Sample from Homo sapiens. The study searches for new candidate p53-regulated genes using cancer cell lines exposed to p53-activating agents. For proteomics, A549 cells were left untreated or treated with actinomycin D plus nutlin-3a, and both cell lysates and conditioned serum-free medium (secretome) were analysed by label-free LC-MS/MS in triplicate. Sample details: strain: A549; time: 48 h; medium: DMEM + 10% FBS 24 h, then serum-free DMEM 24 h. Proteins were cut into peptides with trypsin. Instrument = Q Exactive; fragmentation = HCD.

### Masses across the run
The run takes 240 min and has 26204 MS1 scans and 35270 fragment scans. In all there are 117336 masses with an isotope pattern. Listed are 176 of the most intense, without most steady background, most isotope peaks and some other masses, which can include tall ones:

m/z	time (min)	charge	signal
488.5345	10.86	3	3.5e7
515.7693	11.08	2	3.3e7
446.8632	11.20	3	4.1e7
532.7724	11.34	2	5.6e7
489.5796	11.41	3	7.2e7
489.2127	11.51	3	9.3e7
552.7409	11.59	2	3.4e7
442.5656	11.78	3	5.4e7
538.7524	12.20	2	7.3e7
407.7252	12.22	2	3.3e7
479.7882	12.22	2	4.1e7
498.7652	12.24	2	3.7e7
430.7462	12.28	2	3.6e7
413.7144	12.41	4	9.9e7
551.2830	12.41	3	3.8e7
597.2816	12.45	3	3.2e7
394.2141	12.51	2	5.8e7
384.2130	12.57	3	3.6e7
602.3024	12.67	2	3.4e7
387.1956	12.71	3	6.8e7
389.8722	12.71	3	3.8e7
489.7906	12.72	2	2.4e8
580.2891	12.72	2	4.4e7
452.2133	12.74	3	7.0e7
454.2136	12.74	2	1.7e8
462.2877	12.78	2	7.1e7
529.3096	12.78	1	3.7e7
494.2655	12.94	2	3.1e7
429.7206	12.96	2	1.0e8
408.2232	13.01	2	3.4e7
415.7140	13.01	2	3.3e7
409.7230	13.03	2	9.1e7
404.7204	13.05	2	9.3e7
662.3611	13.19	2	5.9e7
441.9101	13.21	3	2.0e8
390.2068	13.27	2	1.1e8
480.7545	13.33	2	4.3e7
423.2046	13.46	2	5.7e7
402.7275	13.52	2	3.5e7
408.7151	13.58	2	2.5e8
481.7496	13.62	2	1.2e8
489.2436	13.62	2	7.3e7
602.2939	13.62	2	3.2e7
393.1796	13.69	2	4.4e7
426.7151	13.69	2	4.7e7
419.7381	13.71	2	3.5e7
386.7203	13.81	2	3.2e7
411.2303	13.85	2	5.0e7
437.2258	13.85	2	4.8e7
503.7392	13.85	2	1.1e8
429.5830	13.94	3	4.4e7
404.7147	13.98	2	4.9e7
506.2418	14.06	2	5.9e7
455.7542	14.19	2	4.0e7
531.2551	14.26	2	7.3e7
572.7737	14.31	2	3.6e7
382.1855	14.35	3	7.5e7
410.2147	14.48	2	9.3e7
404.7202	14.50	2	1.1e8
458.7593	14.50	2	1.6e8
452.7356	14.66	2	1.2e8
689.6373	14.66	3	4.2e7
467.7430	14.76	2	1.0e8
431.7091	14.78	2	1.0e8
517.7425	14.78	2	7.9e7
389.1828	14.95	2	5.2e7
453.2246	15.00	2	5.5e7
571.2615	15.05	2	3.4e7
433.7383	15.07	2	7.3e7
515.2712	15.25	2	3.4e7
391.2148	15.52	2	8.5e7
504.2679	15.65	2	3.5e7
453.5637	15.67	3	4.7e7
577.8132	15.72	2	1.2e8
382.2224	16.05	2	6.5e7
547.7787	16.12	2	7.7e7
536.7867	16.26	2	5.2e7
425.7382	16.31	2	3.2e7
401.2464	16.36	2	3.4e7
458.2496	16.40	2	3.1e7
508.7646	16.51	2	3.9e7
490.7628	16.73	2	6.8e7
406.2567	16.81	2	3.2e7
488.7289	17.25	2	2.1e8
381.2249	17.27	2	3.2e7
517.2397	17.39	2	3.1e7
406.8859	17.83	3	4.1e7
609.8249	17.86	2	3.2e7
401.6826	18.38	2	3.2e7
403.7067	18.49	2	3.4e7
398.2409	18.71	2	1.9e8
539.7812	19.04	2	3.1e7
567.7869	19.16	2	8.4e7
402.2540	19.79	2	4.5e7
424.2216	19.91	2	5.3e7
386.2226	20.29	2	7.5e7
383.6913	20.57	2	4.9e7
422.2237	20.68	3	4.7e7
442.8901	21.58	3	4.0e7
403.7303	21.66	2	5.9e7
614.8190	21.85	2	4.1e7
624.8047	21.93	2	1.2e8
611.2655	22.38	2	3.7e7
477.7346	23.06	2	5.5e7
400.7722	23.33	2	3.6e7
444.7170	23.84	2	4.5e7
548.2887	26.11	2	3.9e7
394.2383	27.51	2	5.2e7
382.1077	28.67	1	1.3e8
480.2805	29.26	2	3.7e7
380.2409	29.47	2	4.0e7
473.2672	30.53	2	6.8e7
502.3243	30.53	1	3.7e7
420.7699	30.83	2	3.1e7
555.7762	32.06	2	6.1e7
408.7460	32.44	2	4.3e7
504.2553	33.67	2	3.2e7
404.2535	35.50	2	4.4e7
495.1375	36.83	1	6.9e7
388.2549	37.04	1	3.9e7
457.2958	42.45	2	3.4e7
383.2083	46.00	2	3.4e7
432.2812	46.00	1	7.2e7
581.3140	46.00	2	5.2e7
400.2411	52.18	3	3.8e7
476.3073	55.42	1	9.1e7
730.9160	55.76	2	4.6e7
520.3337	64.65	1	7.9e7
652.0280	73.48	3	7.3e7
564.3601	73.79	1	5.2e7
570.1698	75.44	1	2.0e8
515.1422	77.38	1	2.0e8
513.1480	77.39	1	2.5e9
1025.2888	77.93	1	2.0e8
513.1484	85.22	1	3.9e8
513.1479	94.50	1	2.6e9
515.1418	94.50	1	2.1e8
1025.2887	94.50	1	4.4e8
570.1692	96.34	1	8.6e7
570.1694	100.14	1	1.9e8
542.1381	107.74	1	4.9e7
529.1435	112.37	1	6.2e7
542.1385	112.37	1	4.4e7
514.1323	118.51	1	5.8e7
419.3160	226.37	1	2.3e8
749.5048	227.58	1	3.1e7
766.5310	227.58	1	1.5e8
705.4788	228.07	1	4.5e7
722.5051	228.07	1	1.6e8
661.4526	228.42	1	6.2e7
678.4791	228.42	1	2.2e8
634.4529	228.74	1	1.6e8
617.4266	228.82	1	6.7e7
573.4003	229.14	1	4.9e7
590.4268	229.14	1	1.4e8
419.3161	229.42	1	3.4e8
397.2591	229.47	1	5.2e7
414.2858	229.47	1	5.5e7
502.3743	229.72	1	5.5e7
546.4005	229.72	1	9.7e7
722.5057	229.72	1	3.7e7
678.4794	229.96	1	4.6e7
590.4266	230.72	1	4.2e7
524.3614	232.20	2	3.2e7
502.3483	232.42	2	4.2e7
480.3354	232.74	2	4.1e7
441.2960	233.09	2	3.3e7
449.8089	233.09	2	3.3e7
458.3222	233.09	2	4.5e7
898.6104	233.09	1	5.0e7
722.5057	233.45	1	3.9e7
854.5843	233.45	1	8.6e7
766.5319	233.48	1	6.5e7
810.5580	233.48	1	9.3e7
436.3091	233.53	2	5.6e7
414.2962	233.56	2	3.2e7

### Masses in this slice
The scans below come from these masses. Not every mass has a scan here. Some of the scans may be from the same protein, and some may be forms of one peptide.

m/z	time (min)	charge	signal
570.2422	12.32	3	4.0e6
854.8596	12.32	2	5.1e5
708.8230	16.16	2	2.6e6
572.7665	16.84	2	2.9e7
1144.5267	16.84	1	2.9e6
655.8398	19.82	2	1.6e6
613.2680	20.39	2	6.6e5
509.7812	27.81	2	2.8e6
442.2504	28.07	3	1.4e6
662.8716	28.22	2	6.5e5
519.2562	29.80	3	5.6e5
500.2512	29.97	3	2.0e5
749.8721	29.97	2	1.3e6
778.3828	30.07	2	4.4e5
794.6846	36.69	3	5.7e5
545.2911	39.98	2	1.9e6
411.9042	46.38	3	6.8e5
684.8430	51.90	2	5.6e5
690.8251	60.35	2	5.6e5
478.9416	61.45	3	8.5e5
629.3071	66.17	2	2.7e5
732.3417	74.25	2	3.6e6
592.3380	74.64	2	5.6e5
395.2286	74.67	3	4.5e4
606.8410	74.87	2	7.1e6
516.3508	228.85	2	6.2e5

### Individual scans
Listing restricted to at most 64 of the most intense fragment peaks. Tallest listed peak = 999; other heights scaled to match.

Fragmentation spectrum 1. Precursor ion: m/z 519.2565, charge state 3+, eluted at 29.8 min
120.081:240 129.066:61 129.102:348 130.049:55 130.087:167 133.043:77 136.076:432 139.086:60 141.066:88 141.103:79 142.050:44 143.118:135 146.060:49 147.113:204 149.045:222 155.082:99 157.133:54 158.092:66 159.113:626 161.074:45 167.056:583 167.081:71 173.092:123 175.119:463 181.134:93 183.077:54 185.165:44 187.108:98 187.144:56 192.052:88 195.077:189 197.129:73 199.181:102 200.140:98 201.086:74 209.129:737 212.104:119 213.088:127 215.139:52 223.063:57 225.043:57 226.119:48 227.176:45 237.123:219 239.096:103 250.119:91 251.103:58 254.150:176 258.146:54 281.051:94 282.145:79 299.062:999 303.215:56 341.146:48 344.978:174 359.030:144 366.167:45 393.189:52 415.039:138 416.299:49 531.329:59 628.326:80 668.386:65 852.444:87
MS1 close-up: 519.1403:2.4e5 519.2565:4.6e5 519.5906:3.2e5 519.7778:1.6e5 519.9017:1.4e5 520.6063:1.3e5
Identified fragments: none made
Peptide candidates: no reliable match

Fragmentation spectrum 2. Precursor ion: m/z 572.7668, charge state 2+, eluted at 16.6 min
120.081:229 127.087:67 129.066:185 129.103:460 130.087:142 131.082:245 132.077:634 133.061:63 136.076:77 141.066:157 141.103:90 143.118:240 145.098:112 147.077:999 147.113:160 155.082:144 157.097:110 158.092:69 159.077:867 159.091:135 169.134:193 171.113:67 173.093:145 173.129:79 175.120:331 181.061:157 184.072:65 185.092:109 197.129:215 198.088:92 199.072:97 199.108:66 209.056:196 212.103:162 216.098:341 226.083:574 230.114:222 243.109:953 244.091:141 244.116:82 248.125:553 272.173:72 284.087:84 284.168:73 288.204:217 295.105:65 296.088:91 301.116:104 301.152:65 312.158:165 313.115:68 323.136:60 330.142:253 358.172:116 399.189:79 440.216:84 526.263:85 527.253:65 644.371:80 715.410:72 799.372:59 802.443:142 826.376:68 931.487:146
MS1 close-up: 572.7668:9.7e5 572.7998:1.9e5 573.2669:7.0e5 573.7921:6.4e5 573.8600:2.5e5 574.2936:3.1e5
Identified fragments:
| m/z | ion |
|---|---|
| 129.066 | y2-H2O |
| 147.077 | y2 |
| 226.083 | b2-NH3 |
| 230.114 | y3-H2O |
| 243.109 | b2 |
| 248.125 | y3 |
| 301.116 | internal DQG |
| 301.152 | y4-H2O |
| 312.158 | internal PVD |
| 313.115 | b3-NH3 |
| 330.142 | b3 |
| 358.172 | y5-H2O |
| 399.189 | internal SPVD |
| 440.216 | internal PVDQ |
| 526.263 | b5 |
| 826.376 | b8 |
Peptide candidates: {"NQSPVDQGATGA": 0.99}
From: Syndecan-1 (SDC1, P18827)

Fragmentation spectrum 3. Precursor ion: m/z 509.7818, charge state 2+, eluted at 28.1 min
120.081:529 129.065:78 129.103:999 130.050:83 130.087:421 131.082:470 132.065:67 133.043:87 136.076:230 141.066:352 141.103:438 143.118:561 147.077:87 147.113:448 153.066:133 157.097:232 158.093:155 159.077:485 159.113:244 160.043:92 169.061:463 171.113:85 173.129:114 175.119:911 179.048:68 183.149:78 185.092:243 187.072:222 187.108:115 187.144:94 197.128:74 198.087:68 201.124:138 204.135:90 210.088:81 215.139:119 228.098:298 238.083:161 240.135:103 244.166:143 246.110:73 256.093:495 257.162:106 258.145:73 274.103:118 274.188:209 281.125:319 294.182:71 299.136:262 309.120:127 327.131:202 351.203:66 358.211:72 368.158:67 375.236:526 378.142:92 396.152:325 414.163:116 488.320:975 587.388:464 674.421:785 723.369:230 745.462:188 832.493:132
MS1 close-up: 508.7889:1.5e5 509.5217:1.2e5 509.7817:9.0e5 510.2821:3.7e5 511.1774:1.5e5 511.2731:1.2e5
Identified fragments:
| m/z | ion |
|---|---|
| 158.093 | y1-NH3 |
| 159.077 | a2 |
| 159.113 | internal SV-CO |
| 169.061 | b2-H2O |
| 173.129 | internal TV-CO |
| 175.119 | y1 |
| 187.072 | b2 |
| 187.108 | internal SV |
| 187.144 | internal LT-CO |
| 197.128 | internal LT-H2O |
| 201.124 | internal TV |
| 215.139 | internal LT |
| 240.135 | internal ASV-H2O |
| 246.110 | a3 |
| 256.093 | b3-H2O |
| 257.162 | y2-NH3 |
| 258.145 | internal ASV |
| 274.103 | b3 |
| 274.188 | y2 |
| 327.131 | b4-H2O |
| 358.211 | y3-NH3 |
| 375.236 | y3 |
| 414.163 | b5-H2O |
| 488.320 | y4 |
| 587.388 | y5 |
| 674.421 | y6 |
| 745.462 | y7 |
| 832.493 | y8 |
Peptide candidates: {"EGSASVLTVR": 0.99}
From: Collagen alpha-1(VII) chain (COL7A1, Q02388)

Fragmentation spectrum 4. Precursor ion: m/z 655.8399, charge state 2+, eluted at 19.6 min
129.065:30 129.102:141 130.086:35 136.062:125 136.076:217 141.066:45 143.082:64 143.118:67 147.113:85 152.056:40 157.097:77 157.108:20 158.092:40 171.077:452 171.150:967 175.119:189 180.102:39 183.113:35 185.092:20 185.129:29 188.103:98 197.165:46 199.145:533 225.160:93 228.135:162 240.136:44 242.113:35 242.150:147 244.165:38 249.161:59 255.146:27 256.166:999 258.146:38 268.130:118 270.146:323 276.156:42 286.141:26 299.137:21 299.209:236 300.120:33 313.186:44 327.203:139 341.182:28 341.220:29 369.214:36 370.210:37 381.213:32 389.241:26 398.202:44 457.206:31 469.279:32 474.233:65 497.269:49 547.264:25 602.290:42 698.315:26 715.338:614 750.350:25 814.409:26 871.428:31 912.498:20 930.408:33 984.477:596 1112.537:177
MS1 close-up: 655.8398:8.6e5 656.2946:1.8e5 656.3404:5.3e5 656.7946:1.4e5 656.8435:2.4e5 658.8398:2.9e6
Identified fragments:
| m/z | ion |
|---|---|
| 129.065 | internal GA |
| 129.102 | internal VG-CO |
| 143.082 | internal P(ox)G-CO |
| 157.097 | internal VG |
| 157.108 | y1-H2O |
| 158.092 | y1-NH3 |
| 171.077 | internal P(ox)G |
| 171.150 | a2 |
| 175.119 | y1 |
| 185.092 | internal AP(ox) |
| 199.145 | b2 |
| 228.135 | internal VGA |
| 242.113 | internal GAP(ox) |
| 256.166 | b3 |
| 270.146 | internal P(ox)GV |
| 299.137 | internal GAP(ox)G |
| 299.209 | a4 |
| 300.120 | internal P(ox)GE |
| 327.203 | b4 |
| 341.182 | internal VGAP(ox) |
| 457.206 | y4-NH3 |
| 469.279 | a6 |
| 474.233 | y4 |
| 497.269 | b6 |
| 602.290 | y6 |
| 698.315 | y7-NH3 |
| 715.338 | y7 |
| 814.409 | y8 |
| 871.428 | y9 |
| 984.477 | y10 |
| 1112.537 | y12 |
Peptide candidates: {"VVGAP(ox)GVP(ox)GAP(ox)GER": 0.75}
From: Collagen alpha-1(VII) chain (COL7A1, Q02388), if the peptide is right

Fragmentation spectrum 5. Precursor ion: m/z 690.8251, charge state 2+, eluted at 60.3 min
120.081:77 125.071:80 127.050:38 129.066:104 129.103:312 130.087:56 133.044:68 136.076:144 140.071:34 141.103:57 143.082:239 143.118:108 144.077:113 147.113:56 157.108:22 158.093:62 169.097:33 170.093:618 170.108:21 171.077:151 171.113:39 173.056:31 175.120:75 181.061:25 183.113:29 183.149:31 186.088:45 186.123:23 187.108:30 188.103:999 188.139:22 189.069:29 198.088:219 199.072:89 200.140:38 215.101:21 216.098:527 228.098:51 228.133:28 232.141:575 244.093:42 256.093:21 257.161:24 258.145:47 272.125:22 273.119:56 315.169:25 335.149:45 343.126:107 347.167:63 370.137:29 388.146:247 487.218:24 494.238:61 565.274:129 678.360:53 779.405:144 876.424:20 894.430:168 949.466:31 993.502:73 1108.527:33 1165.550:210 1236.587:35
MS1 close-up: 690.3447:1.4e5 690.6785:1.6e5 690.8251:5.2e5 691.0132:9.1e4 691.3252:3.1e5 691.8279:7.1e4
Identified fragments:
| m/z | ion |
|---|---|
| 120.081 | Imm-F |
| 129.066 | internal AG |
| 157.108 | y1-H2O |
| 158.093 | y1-NH3 |
| 173.056 | internal GD |
| 175.120 | y1 |
| 187.108 | internal DV-CO |
| 188.103 | a2 |
| 198.088 | b2-H2O |
| 215.101 | internal DV |
| 216.098 | b2 |
| 232.141 | y2 |
| 244.093 | internal AGD |
| 272.125 | internal GDV |
| 273.119 | b3 |
| 347.167 | y3 |
| 370.137 | b4-H2O |
| 388.146 | b4 |
| 487.218 | b5 |
| 494.238 | y4 |
| 565.274 | y5 |
| 678.360 | y6 |
| 779.405 | y7 |
| 876.424 | y8-H2O |
| 894.430 | y8 |
| 993.502 | y9 |
| 1108.527 | y10 |
| 1165.550 | y11 |
| 1236.587 | y12 |
Peptide candidates: {"(cam)-SAGDVDTLAFDGR": 0.80}
From: Agrin (AGRN, O00468), if the peptide is right

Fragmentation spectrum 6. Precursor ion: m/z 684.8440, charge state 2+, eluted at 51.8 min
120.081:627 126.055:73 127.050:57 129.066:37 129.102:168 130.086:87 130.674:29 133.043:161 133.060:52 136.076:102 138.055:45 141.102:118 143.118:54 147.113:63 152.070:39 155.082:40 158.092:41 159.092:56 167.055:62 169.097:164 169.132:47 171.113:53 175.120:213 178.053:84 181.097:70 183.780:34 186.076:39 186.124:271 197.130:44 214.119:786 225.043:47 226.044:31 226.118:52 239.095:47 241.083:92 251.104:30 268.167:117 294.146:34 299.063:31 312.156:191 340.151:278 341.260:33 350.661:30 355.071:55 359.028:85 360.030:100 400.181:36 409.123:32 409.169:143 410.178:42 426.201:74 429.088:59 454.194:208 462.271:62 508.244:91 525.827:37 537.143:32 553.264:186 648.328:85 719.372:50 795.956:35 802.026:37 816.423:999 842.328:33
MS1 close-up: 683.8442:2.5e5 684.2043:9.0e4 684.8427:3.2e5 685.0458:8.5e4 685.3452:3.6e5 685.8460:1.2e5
Identified fragments:
| m/z | ion |
|---|---|
| 158.092 | y1-NH3 |
| 175.120 | y1 |
| 226.118 | internal PAG |
| 241.083 | b2 |
| 268.167 | internal VPA |
| 312.156 | a3 |
| 340.151 | b3 |
| 426.201 | a4 |
| 454.194 | b4 |
| 462.271 | y4 |
| 553.264 | b5 |
| 648.328 | y6 |
| 719.372 | y7 |
| 816.423 | y8 |
Peptide candidates: {"(pyro)-QEVNVPAGETSVR": 0.99}
From: Collagen alpha-1(VII) chain (COL7A1, Q02388)

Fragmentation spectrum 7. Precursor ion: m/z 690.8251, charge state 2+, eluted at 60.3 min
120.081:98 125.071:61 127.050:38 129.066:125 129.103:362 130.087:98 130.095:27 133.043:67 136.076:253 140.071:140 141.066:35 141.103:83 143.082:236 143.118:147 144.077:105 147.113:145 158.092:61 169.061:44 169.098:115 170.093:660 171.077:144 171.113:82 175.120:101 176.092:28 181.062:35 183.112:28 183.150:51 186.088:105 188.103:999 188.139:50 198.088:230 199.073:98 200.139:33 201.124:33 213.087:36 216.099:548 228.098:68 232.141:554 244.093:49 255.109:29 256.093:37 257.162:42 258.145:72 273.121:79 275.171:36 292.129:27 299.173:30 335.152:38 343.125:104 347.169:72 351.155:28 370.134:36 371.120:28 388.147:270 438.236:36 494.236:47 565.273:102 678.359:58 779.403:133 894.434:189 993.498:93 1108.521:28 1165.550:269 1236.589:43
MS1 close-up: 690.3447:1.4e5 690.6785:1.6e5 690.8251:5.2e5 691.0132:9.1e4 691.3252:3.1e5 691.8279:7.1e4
Identified fragments:
| m/z | ion |
|---|---|
| 120.081 | Imm-F |
| 129.066 | internal AG |
| 158.092 | y1-NH3 |
| 175.120 | y1 |
| 188.103 | a2 |
| 198.088 | b2-H2O |
| 216.099 | b2 |
| 232.141 | y2 |
| 244.093 | internal AGD |
| 255.109 | b3-H2O |
| 273.121 | b3 |
| 347.169 | y3 |
| 370.134 | b4-H2O |
| 388.147 | b4 |
| 494.236 | y4 |
| 565.273 | y5 |
| 678.359 | y6 |
| 779.403 | y7 |
| 894.434 | y8 |
| 993.498 | y9 |
| 1108.521 | y10 |
| 1165.550 | y11 |
| 1236.589 | y12 |
Peptide candidates: {"(cam)-SAGDVDTLAFDGR": 0.65}
From: Agrin (AGRN, O00468), if the peptide is right

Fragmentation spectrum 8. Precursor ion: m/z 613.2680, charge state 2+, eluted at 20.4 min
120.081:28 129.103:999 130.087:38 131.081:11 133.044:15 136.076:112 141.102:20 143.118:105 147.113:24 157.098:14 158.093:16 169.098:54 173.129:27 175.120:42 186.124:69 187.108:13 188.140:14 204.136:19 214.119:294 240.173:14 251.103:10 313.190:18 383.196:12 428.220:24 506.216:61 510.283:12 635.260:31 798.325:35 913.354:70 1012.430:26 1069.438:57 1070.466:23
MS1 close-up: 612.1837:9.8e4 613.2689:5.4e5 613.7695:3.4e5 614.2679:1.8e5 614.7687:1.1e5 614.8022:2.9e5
Identified fragments:
| m/z | ion |
|---|---|
| 129.103 | a1 |
| 133.044 | Imm-C(cam) |
| 136.076 | Imm-Y |
| 157.098 | b1 |
| 158.093 | y1-NH3 |
| 175.120 | y1 |
| 186.124 | a2 |
| 214.119 | b2 |
| 313.190 | b3 |
| 428.220 | b4 |
| 506.216 | y5 |
| 635.260 | y6 |
| 798.325 | y7 |
| 913.354 | y8 |
| 1012.430 | y9 |
| 1069.438 | y10 |
Peptide candidates: {"(cam)-VGVDYEGGGC(cam)R": 0.85}
From: Procollagen-lysine,2-oxoglutarate 5-dioxygenase 1 (PLOD1, Q02809)

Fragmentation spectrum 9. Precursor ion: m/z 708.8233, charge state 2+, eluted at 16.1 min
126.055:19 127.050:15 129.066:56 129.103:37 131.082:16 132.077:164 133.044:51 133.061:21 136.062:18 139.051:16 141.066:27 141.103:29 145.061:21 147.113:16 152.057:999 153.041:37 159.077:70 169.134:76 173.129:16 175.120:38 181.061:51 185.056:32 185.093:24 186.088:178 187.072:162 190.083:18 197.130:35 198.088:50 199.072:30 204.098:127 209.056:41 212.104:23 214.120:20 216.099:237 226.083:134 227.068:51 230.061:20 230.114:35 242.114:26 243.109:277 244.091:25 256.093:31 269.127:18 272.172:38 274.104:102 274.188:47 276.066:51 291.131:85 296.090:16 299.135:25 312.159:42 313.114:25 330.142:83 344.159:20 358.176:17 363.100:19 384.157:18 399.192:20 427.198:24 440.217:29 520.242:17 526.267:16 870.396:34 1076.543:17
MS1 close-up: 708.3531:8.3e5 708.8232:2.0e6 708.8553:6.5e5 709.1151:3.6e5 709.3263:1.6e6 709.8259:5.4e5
Against scan 2, the neutral mass is about 272.11 Da heavier. Shared peaks include that scan's b2, b3 and b5. Moved by the same mass: scan 2's y3 to 520.242 (y6 here).
Identified fragments:
| m/z | ion |
|---|---|
| 186.088 | y2-H2O |
| 187.072 | y2-NH3 |
| 198.088 | internal GAS-H2O |
| 204.098 | y2 |
| 212.104 | internal GAT-H2O |
| 216.099 | internal GAS |
| 226.083 | b2-NH3 |
| 230.114 | internal GAT |
| 243.109 | b2 |
| 274.104 | y3-NH3 |
| 291.131 | y3 |
| 312.159 | internal PVD |
| 313.114 | b3-NH3 |
| 330.142 | b3 |
| 344.159 | y4-H2O |
| 358.176 | internal QGAT |
| 427.198 | b4 |
| 440.217 | internal PVDQ |
| 520.242 | y6 |
| 526.267 | b5 |
Peptide candidates: {"NQSPVDQGATGASQG": 0.99}
From: Syndecan-1 (SDC1, P18827)

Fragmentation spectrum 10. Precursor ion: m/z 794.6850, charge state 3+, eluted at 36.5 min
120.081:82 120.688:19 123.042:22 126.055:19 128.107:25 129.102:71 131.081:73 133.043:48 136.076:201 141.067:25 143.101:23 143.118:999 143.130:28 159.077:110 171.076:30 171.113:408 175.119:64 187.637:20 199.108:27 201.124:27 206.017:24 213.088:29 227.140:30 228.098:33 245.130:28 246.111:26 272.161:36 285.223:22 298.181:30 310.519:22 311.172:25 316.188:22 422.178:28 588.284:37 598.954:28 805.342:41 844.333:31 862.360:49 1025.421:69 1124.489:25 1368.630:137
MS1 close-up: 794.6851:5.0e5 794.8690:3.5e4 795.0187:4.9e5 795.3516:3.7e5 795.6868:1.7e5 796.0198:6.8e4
Identified fragments:
| m/z | ion |
|---|---|
| 120.081 | Imm-F |
| 131.081 | internal TG-CO |
| 133.043 | Imm-C(cam) |
| 136.076 | Imm-Y |
| 141.067 | internal TG-H2O |
| 143.118 | a2 |
| 159.077 | internal TG |
| 171.113 | b2 |
| 175.119 | y1 |
| 201.124 | internal VT |
| 228.098 | internal TGS-H2O |
| 245.130 | internal PF |
| 246.111 | internal TGS |
| 272.161 | b3 |
| 311.172 | b4-H2O |
| 588.284 | y6 |
| 805.342 | y8 |
| 862.360 | y9 |
| 1025.421 | y10 |
| 1124.489 | y11 |
| 1368.630 | y13 |
Peptide candidates: {"AVTGSTEAC(cam)HPFVYGGC(cam)GGNANR": 0.90}
From: Collagen alpha-1(VII) chain (COL7A1, Q02388)

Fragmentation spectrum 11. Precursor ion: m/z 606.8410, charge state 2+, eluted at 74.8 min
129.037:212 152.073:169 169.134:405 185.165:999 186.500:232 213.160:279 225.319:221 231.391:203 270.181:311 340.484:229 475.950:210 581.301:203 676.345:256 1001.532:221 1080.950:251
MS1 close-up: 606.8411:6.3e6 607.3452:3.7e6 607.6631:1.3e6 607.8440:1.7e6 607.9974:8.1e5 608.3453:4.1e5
Identified fragments:
| m/z | ion |
|---|---|
| 185.165 | a2 |
| 213.160 | b2 |
| 270.181 | b3 |
| 676.345 | y6 |
Peptide candidates: {"VLGAPVPAFEGR": 0.90}
From: Agrin (AGRN, O00468)

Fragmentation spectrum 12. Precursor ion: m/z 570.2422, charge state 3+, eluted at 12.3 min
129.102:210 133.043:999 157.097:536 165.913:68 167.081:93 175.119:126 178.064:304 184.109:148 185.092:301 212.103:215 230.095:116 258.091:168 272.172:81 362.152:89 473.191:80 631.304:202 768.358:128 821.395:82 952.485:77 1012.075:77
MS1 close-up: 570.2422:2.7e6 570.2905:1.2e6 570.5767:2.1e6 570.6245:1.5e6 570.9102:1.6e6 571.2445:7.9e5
Identified fragments:
| m/z | ion |
|---|---|
| 133.043 | Imm-C(cam) |
| 157.097 | a2 |
| 167.081 | b2-H2O |
| 175.119 | y1 |
| 185.092 | b2 |
| 631.304 | y6 |
| 768.358 | y7 |
Peptide candidates: {"SPC(cam)QPNPC(cam)HGAAPC(cam)R": 0.85}
From: Agrin (AGRN, O00468)

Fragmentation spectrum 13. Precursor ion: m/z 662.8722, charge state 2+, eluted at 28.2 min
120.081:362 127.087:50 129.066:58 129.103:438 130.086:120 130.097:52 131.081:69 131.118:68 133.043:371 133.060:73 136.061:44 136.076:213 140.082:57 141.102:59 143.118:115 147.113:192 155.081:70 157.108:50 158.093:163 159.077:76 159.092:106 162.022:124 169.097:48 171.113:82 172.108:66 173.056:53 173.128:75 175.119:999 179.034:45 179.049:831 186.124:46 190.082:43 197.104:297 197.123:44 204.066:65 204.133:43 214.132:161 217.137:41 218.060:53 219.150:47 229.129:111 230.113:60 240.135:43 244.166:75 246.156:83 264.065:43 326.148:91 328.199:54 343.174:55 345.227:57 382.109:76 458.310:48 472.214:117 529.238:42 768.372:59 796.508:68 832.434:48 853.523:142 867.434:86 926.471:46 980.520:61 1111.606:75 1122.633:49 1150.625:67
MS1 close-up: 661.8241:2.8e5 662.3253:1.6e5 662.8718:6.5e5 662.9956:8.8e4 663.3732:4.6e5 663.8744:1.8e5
Identified fragments:
| m/z | ion |
|---|---|
| 157.108 | y1-H2O |
| 158.093 | y1-NH3 |
| 175.119 | y1 |
| 197.104 | b2-NH3 |
| 214.132 | b2 |
| 229.129 | y2-NH3 |
| 240.135 | internal PAA |
| 246.156 | y2 |
| 326.148 | b3-NH3 |
| 328.199 | y3-NH3 |
| 343.174 | b3 |
| 345.227 | y3 |
| 458.310 | y4 |
| 472.214 | b4 |
| 529.238 | b5 |
| 768.372 | b8 |
| 796.508 | y8 |
| 853.523 | y9 |
| 867.434 | b9 |
| 980.520 | b10 |
| 1111.606 | y11 |
| 1122.633 | a12 |
| 1150.625 | b12 |
Peptide candidates: {"GREEGPAAVIVAR": 0.99}
From: Collagen alpha-1(VII) chain (COL7A1, Q02388)

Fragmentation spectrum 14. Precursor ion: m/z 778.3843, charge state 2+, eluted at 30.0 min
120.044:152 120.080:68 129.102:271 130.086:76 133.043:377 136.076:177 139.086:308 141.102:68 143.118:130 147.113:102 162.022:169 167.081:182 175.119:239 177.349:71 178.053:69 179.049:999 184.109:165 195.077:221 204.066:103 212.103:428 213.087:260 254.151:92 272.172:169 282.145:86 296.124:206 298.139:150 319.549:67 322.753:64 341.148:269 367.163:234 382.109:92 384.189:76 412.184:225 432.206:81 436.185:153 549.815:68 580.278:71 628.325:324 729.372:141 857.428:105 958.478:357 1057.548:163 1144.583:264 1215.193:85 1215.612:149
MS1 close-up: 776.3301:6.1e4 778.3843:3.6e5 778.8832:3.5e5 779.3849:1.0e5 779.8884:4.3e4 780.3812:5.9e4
Identified fragments:
| m/z | ion |
|---|---|
| 133.043 | Imm-C(cam) |
| 175.119 | y1 |
| 184.109 | a2 |
| 212.103 | b2 |
| 272.172 | y2 |
| 298.139 | internal PEA |
| 341.148 | b3 |
| 384.189 | a4 |
| 412.184 | b4 |
| 432.206 | y3 |
| 580.278 | b6-H2O |
| 628.325 | y5 |
| 729.372 | y6 |
| 857.428 | y7 |
| 958.478 | y8 |
| 1057.548 | y9 |
| 1144.583 | y10 |
| 1215.612 | y11 |
Peptide candidates: {"(cam)-GPEASVTQTPVC(cam)PR": 0.65}
From: Collagen alpha-1(VII) chain (COL7A1, Q02388), if the peptide is right

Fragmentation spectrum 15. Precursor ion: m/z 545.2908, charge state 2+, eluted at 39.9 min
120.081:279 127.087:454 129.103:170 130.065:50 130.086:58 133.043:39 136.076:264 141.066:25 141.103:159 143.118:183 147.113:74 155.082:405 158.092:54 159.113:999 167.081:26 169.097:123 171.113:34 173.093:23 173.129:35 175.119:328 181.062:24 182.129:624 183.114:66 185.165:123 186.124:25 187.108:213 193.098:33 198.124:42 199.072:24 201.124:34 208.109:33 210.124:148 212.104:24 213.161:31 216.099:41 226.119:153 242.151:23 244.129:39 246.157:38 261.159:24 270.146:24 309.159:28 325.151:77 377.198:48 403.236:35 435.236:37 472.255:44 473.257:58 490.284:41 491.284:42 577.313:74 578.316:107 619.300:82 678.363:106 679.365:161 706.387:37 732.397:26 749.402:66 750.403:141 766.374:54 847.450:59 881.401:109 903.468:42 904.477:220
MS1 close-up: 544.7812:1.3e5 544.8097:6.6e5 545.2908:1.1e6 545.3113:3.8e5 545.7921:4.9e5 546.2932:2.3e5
Identified fragments:
| m/z | ion |
|---|---|
| 158.092 | y1-NH3 |
| 159.113 | a2 |
| 169.097 | b2-H2O |
| 175.119 | y1 |
| 187.108 | b2 |
| 226.119 | b3-H2O |
| 244.129 | b3 |
| 246.157 | y2 |
| 270.146 | internal PAT |
| 377.198 | y3 |
| 473.257 | y4-NH3 |
| 490.284 | y4 |
| 577.313 | y5 |
| 678.363 | y6 |
| 749.402 | y7 |
| 903.468 | y9 |
Peptide candidates: {"SVGPATSLMAR": 0.99}
From: Collagen alpha-1(VII) chain (COL7A1, Q02388)

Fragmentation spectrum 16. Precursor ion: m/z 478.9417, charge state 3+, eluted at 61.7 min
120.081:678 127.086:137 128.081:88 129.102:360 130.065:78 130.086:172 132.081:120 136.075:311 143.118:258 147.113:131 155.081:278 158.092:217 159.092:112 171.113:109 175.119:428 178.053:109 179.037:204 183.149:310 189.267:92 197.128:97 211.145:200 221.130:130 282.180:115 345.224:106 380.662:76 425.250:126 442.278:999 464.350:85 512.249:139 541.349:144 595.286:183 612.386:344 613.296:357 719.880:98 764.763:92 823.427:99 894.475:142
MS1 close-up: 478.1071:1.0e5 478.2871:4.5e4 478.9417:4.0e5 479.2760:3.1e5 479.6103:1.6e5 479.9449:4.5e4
Identified fragments:
| m/z | ion |
|---|---|
| 127.086 | internal PG-CO |
| 143.118 | internal AV-CO |
| 155.081 | internal PG |
| 158.092 | y1-NH3 |
| 171.113 | internal AV |
| 175.119 | y1 |
| 183.149 | internal PL-CO |
| 197.128 | internal VP |
| 211.145 | internal PL |
| 282.180 | internal PLA |
| 345.224 | y3 |
| 425.250 | y4-NH3 |
| 442.278 | y4 |
| 512.249 | b4 |
| 541.349 | y5 |
| 595.286 | b5-H2O |
| 612.386 | y6 |
| 613.296 | b5 |
| 823.427 | b7 |
| 894.475 | b8 |
Peptide candidates: {"REPETPLAVPGLR": 0.99}
From: Collagen alpha-1(VII) chain (COL7A1, Q02388)

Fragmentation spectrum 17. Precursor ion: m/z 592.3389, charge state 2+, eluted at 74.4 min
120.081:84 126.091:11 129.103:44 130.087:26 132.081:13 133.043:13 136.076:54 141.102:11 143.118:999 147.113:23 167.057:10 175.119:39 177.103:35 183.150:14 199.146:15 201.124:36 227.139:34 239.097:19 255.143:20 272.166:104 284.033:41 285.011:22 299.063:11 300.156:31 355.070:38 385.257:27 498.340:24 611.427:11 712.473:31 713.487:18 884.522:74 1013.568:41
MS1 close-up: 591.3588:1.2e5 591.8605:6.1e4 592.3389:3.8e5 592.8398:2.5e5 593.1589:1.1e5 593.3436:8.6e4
Identified fragments:
| m/z | ion |
|---|---|
| 175.119 | y1 |
| 201.124 | a2 |
| 255.143 | y2-NH3 |
| 300.156 | b3 |
| 385.257 | y3 |
| 498.340 | y4 |
| 884.522 | y7 |
Peptide candidates: {"EVAEKELLPR": 0.90}
From: PH-interacting protein (PHIP, Q8WWQ0)

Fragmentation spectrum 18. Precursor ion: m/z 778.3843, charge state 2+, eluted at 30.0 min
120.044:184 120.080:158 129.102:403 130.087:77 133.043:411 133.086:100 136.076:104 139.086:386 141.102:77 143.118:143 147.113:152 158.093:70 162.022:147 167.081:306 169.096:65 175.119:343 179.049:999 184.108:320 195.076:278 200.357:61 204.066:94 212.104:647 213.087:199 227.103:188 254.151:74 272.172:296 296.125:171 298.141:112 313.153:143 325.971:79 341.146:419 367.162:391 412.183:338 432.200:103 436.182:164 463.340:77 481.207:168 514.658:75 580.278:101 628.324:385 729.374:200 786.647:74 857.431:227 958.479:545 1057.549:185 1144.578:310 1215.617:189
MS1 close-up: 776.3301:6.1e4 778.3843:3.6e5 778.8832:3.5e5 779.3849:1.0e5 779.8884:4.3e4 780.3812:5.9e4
Identified fragments:
| m/z | ion |
|---|---|
| 133.043 | Imm-C(cam) |
| 158.093 | y1-NH3 |
| 175.119 | y1 |
| 184.108 | a2 |
| 212.104 | b2 |
| 227.103 | internal PE |
| 272.172 | y2 |
| 298.141 | internal PEA |
| 313.153 | a3 |
| 341.146 | b3 |
| 412.183 | b4 |
| 432.200 | y3 |
| 481.207 | b5-H2O |
| 580.278 | b6-H2O |
| 628.324 | y5 |
| 729.374 | y6 |
| 857.431 | y7 |
| 958.479 | y8 |
| 1057.549 | y9 |
| 1144.578 | y10 |
| 1215.617 | y11 |
Peptide candidates: {"(cam)-GPEASVTQTPVC(cam)PR": 0.70}
From: Collagen alpha-1(VII) chain (COL7A1, Q02388), if the peptide is right

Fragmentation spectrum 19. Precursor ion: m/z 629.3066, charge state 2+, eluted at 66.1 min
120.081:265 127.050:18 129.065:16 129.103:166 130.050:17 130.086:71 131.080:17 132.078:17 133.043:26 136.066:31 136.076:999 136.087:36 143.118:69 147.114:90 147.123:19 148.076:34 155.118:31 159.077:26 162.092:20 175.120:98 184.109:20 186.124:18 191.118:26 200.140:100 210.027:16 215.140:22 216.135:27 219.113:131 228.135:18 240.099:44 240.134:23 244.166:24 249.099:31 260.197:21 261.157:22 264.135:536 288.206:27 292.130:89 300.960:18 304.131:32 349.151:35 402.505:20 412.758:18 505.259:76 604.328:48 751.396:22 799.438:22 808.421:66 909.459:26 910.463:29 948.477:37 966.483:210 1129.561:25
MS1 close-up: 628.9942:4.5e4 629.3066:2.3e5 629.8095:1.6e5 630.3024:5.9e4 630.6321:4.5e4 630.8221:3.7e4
Identified fragments:
| m/z | ion |
|---|---|
| 120.081 | Imm-F |
| 129.065 | b1 |
| 133.043 | Imm-C(cam) |
| 136.076 | Imm-Y |
| 159.077 | internal GT |
| 175.120 | y1 |
| 264.135 | a2 |
| 288.206 | y2 |
| 292.130 | b2 |
| 349.151 | b3 |
| 505.259 | y4 |
| 604.328 | y5 |
| 751.396 | y6 |
| 808.421 | y7 |
| 909.459 | y8 |
| 910.463 | y8 13C |
| 948.477 | y9-H2O |
| 966.483 | y9 |
| 1129.561 | y10 |
Peptide candidates: {"(cam)-AYGTGFVGC(cam)LR": 0.85}
From: Agrin (AGRN, O00468)

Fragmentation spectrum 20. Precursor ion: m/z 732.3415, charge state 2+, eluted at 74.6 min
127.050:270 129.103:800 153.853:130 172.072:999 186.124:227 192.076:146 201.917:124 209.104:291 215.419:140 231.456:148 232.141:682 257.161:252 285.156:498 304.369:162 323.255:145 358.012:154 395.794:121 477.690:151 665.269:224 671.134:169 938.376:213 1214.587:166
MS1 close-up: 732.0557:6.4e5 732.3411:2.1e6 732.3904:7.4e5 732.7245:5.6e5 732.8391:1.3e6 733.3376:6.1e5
Identified fragments:
| m/z | ion |
|---|---|
| 232.141 | y2 |
Peptide candidates: {"KDGPLDM(ox)RMDGGR": 0.35, "KDGPLDMRM(ox)DGGR": 0.20}
Localization is not certain.
From: 12S rRNA N(4)-cytidine methyltransferase METTL15 (METTL15, A6NJ78), if the peptide is right

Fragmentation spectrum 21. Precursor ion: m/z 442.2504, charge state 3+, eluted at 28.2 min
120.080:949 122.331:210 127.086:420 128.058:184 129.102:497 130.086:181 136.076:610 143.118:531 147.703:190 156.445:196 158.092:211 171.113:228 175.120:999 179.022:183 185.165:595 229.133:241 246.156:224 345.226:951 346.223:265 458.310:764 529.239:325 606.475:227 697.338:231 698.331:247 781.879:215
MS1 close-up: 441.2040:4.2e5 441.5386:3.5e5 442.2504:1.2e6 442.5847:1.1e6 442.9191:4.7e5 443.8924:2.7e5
Same neutral mass as scan 13, at another charge and at about the same time. Recurring here: scan 13's b5, y1, y2, y3 and y4.
Identified fragments:
| m/z | ion |
|---|---|
| 158.092 | y1-NH3 |
| 175.120 | y1 |
| 229.133 | y2-NH3 |
| 246.156 | y2 |
| 345.226 | y3 |
| 458.310 | y4 |
| 529.239 | b5 |
Peptide candidates: {"GREEGPAAVIVAR": 0.99}
From: Collagen alpha-1(VII) chain (COL7A1, Q02388)

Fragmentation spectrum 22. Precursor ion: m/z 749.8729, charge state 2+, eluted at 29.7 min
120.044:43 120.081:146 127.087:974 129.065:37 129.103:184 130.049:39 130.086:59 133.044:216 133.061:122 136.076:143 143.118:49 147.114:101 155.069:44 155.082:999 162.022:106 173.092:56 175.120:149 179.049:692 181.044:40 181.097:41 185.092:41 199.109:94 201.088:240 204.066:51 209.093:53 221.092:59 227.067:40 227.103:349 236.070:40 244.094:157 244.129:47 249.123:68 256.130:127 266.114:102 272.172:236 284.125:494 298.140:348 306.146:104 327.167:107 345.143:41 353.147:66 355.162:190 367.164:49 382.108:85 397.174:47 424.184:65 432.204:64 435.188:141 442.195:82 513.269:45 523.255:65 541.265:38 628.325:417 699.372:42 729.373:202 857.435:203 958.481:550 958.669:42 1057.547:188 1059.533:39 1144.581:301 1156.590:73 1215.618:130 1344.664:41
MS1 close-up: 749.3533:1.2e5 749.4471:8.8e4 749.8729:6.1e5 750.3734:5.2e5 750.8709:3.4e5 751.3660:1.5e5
Identified fragments:
| m/z | ion |
|---|---|
| 127.087 | a2 |
| 133.044 | Imm-C(cam) |
| 155.082 | b2 |
| 173.092 | internal EA-CO |
| 175.120 | y1 |
| 181.097 | internal TP-H2O |
| 199.109 | internal TP |
| 201.088 | internal EA |
| 209.093 | internal PE-H2O |
| 227.103 | internal PE |
| 256.130 | a3 |
| 266.114 | b3-H2O |
| 272.172 | y2 |
| 284.125 | b3 |
| 298.140 | internal PEA |
| 327.167 | a4 |
| 355.162 | b4 |
| 424.184 | b5-H2O |
| 432.204 | y3 |
| 442.195 | b5 |
| 513.269 | a6 |
| 523.255 | b6-H2O |
| 541.265 | b6 |
| 628.325 | y5 |
| 729.373 | y6 |
| 857.435 | y7 |
| 958.481 | y8 |
| 1057.547 | y9 |
| 1144.581 | y10 |
| 1215.618 | y11 |
| 1344.664 | y12 |
Peptide candidates: {"GPEASVTQTPVC(cam)PR": 0.99}
From: Collagen alpha-1(VII) chain (COL7A1, Q02388)

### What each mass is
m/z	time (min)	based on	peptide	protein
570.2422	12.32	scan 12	SPC(cam)QPNPC(cam)HGAAPC(cam)R	AGRN
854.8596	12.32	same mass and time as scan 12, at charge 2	SPC(cam)QPNPC(cam)HGAAPC(cam)R	AGRN
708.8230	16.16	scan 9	NQSPVDQGATGASQG	SDC1
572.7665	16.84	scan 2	NQSPVDQGATGA	SDC1
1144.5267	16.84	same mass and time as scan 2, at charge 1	NQSPVDQGATGA	SDC1
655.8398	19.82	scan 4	VVGAP(ox)GVP(ox)GAP(ox)GER (uncertain)	COL7A1, if the peptide is right
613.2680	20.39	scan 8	(cam)-VGVDYEGGGC(cam)R	PLOD1
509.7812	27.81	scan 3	EGSASVLTVR	COL7A1
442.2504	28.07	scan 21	GREEGPAAVIVAR	COL7A1
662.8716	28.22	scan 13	GREEGPAAVIVAR	COL7A1
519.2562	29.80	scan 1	unlabelled	-
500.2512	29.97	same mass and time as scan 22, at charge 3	GPEASVTQTPVC(cam)PR	COL7A1
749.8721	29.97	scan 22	GPEASVTQTPVC(cam)PR	COL7A1
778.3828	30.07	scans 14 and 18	(cam)-GPEASVTQTPVC(cam)PR (uncertain)	COL7A1, if the peptide is right
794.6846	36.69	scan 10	AVTGSTEAC(cam)HPFVYGGC(cam)GGNANR	COL7A1
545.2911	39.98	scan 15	SVGPATSLMAR	COL7A1
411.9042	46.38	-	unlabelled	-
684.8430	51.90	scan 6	(pyro)-QEVNVPAGETSVR	COL7A1
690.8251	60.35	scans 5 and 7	(cam)-SAGDVDTLAFDGR (uncertain)	AGRN, if the peptide is right
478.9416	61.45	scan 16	REPETPLAVPGLR	COL7A1
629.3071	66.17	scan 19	(cam)-AYGTGFVGC(cam)LR	AGRN
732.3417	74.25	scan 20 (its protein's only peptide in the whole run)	KDGPLDM(ox)RMDGGR (only a guess)	METTL15, if the peptide is right (rests on one peptide)
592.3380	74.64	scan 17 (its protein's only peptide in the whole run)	EVAEKELLPR	PHIP (rests on one peptide)
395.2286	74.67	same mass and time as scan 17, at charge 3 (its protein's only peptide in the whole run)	EVAEKELLPR	PHIP (rests on one peptide)
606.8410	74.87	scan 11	VLGAPVPAFEGR	AGRN
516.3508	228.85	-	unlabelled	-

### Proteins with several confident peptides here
- Scans 2 and 9: 2 peptides of Syndecan-1 (SDC1, P18827). These scans cover residues 231-245 of its 310 residues.
- Scans 3, 6, 10, 13, 15, 16, 21 and 22: 7 peptides of Collagen alpha-1(VII) chain (COL7A1, Q02388). These scans cover residues 281-293, 402-412, 583-605, 670-682, 1037-1050 and 2896-2918 of its 2944 residues. Scans 4, 14 and 18 may belong here too.
- Scans 11, 12 and 19: 3 peptides of Agrin (AGRN, O00468). These scans cover residues 1369-1380, 1590-1604 and 2031-2041 of its 2068 residues. Scans 5 and 7 may belong here too.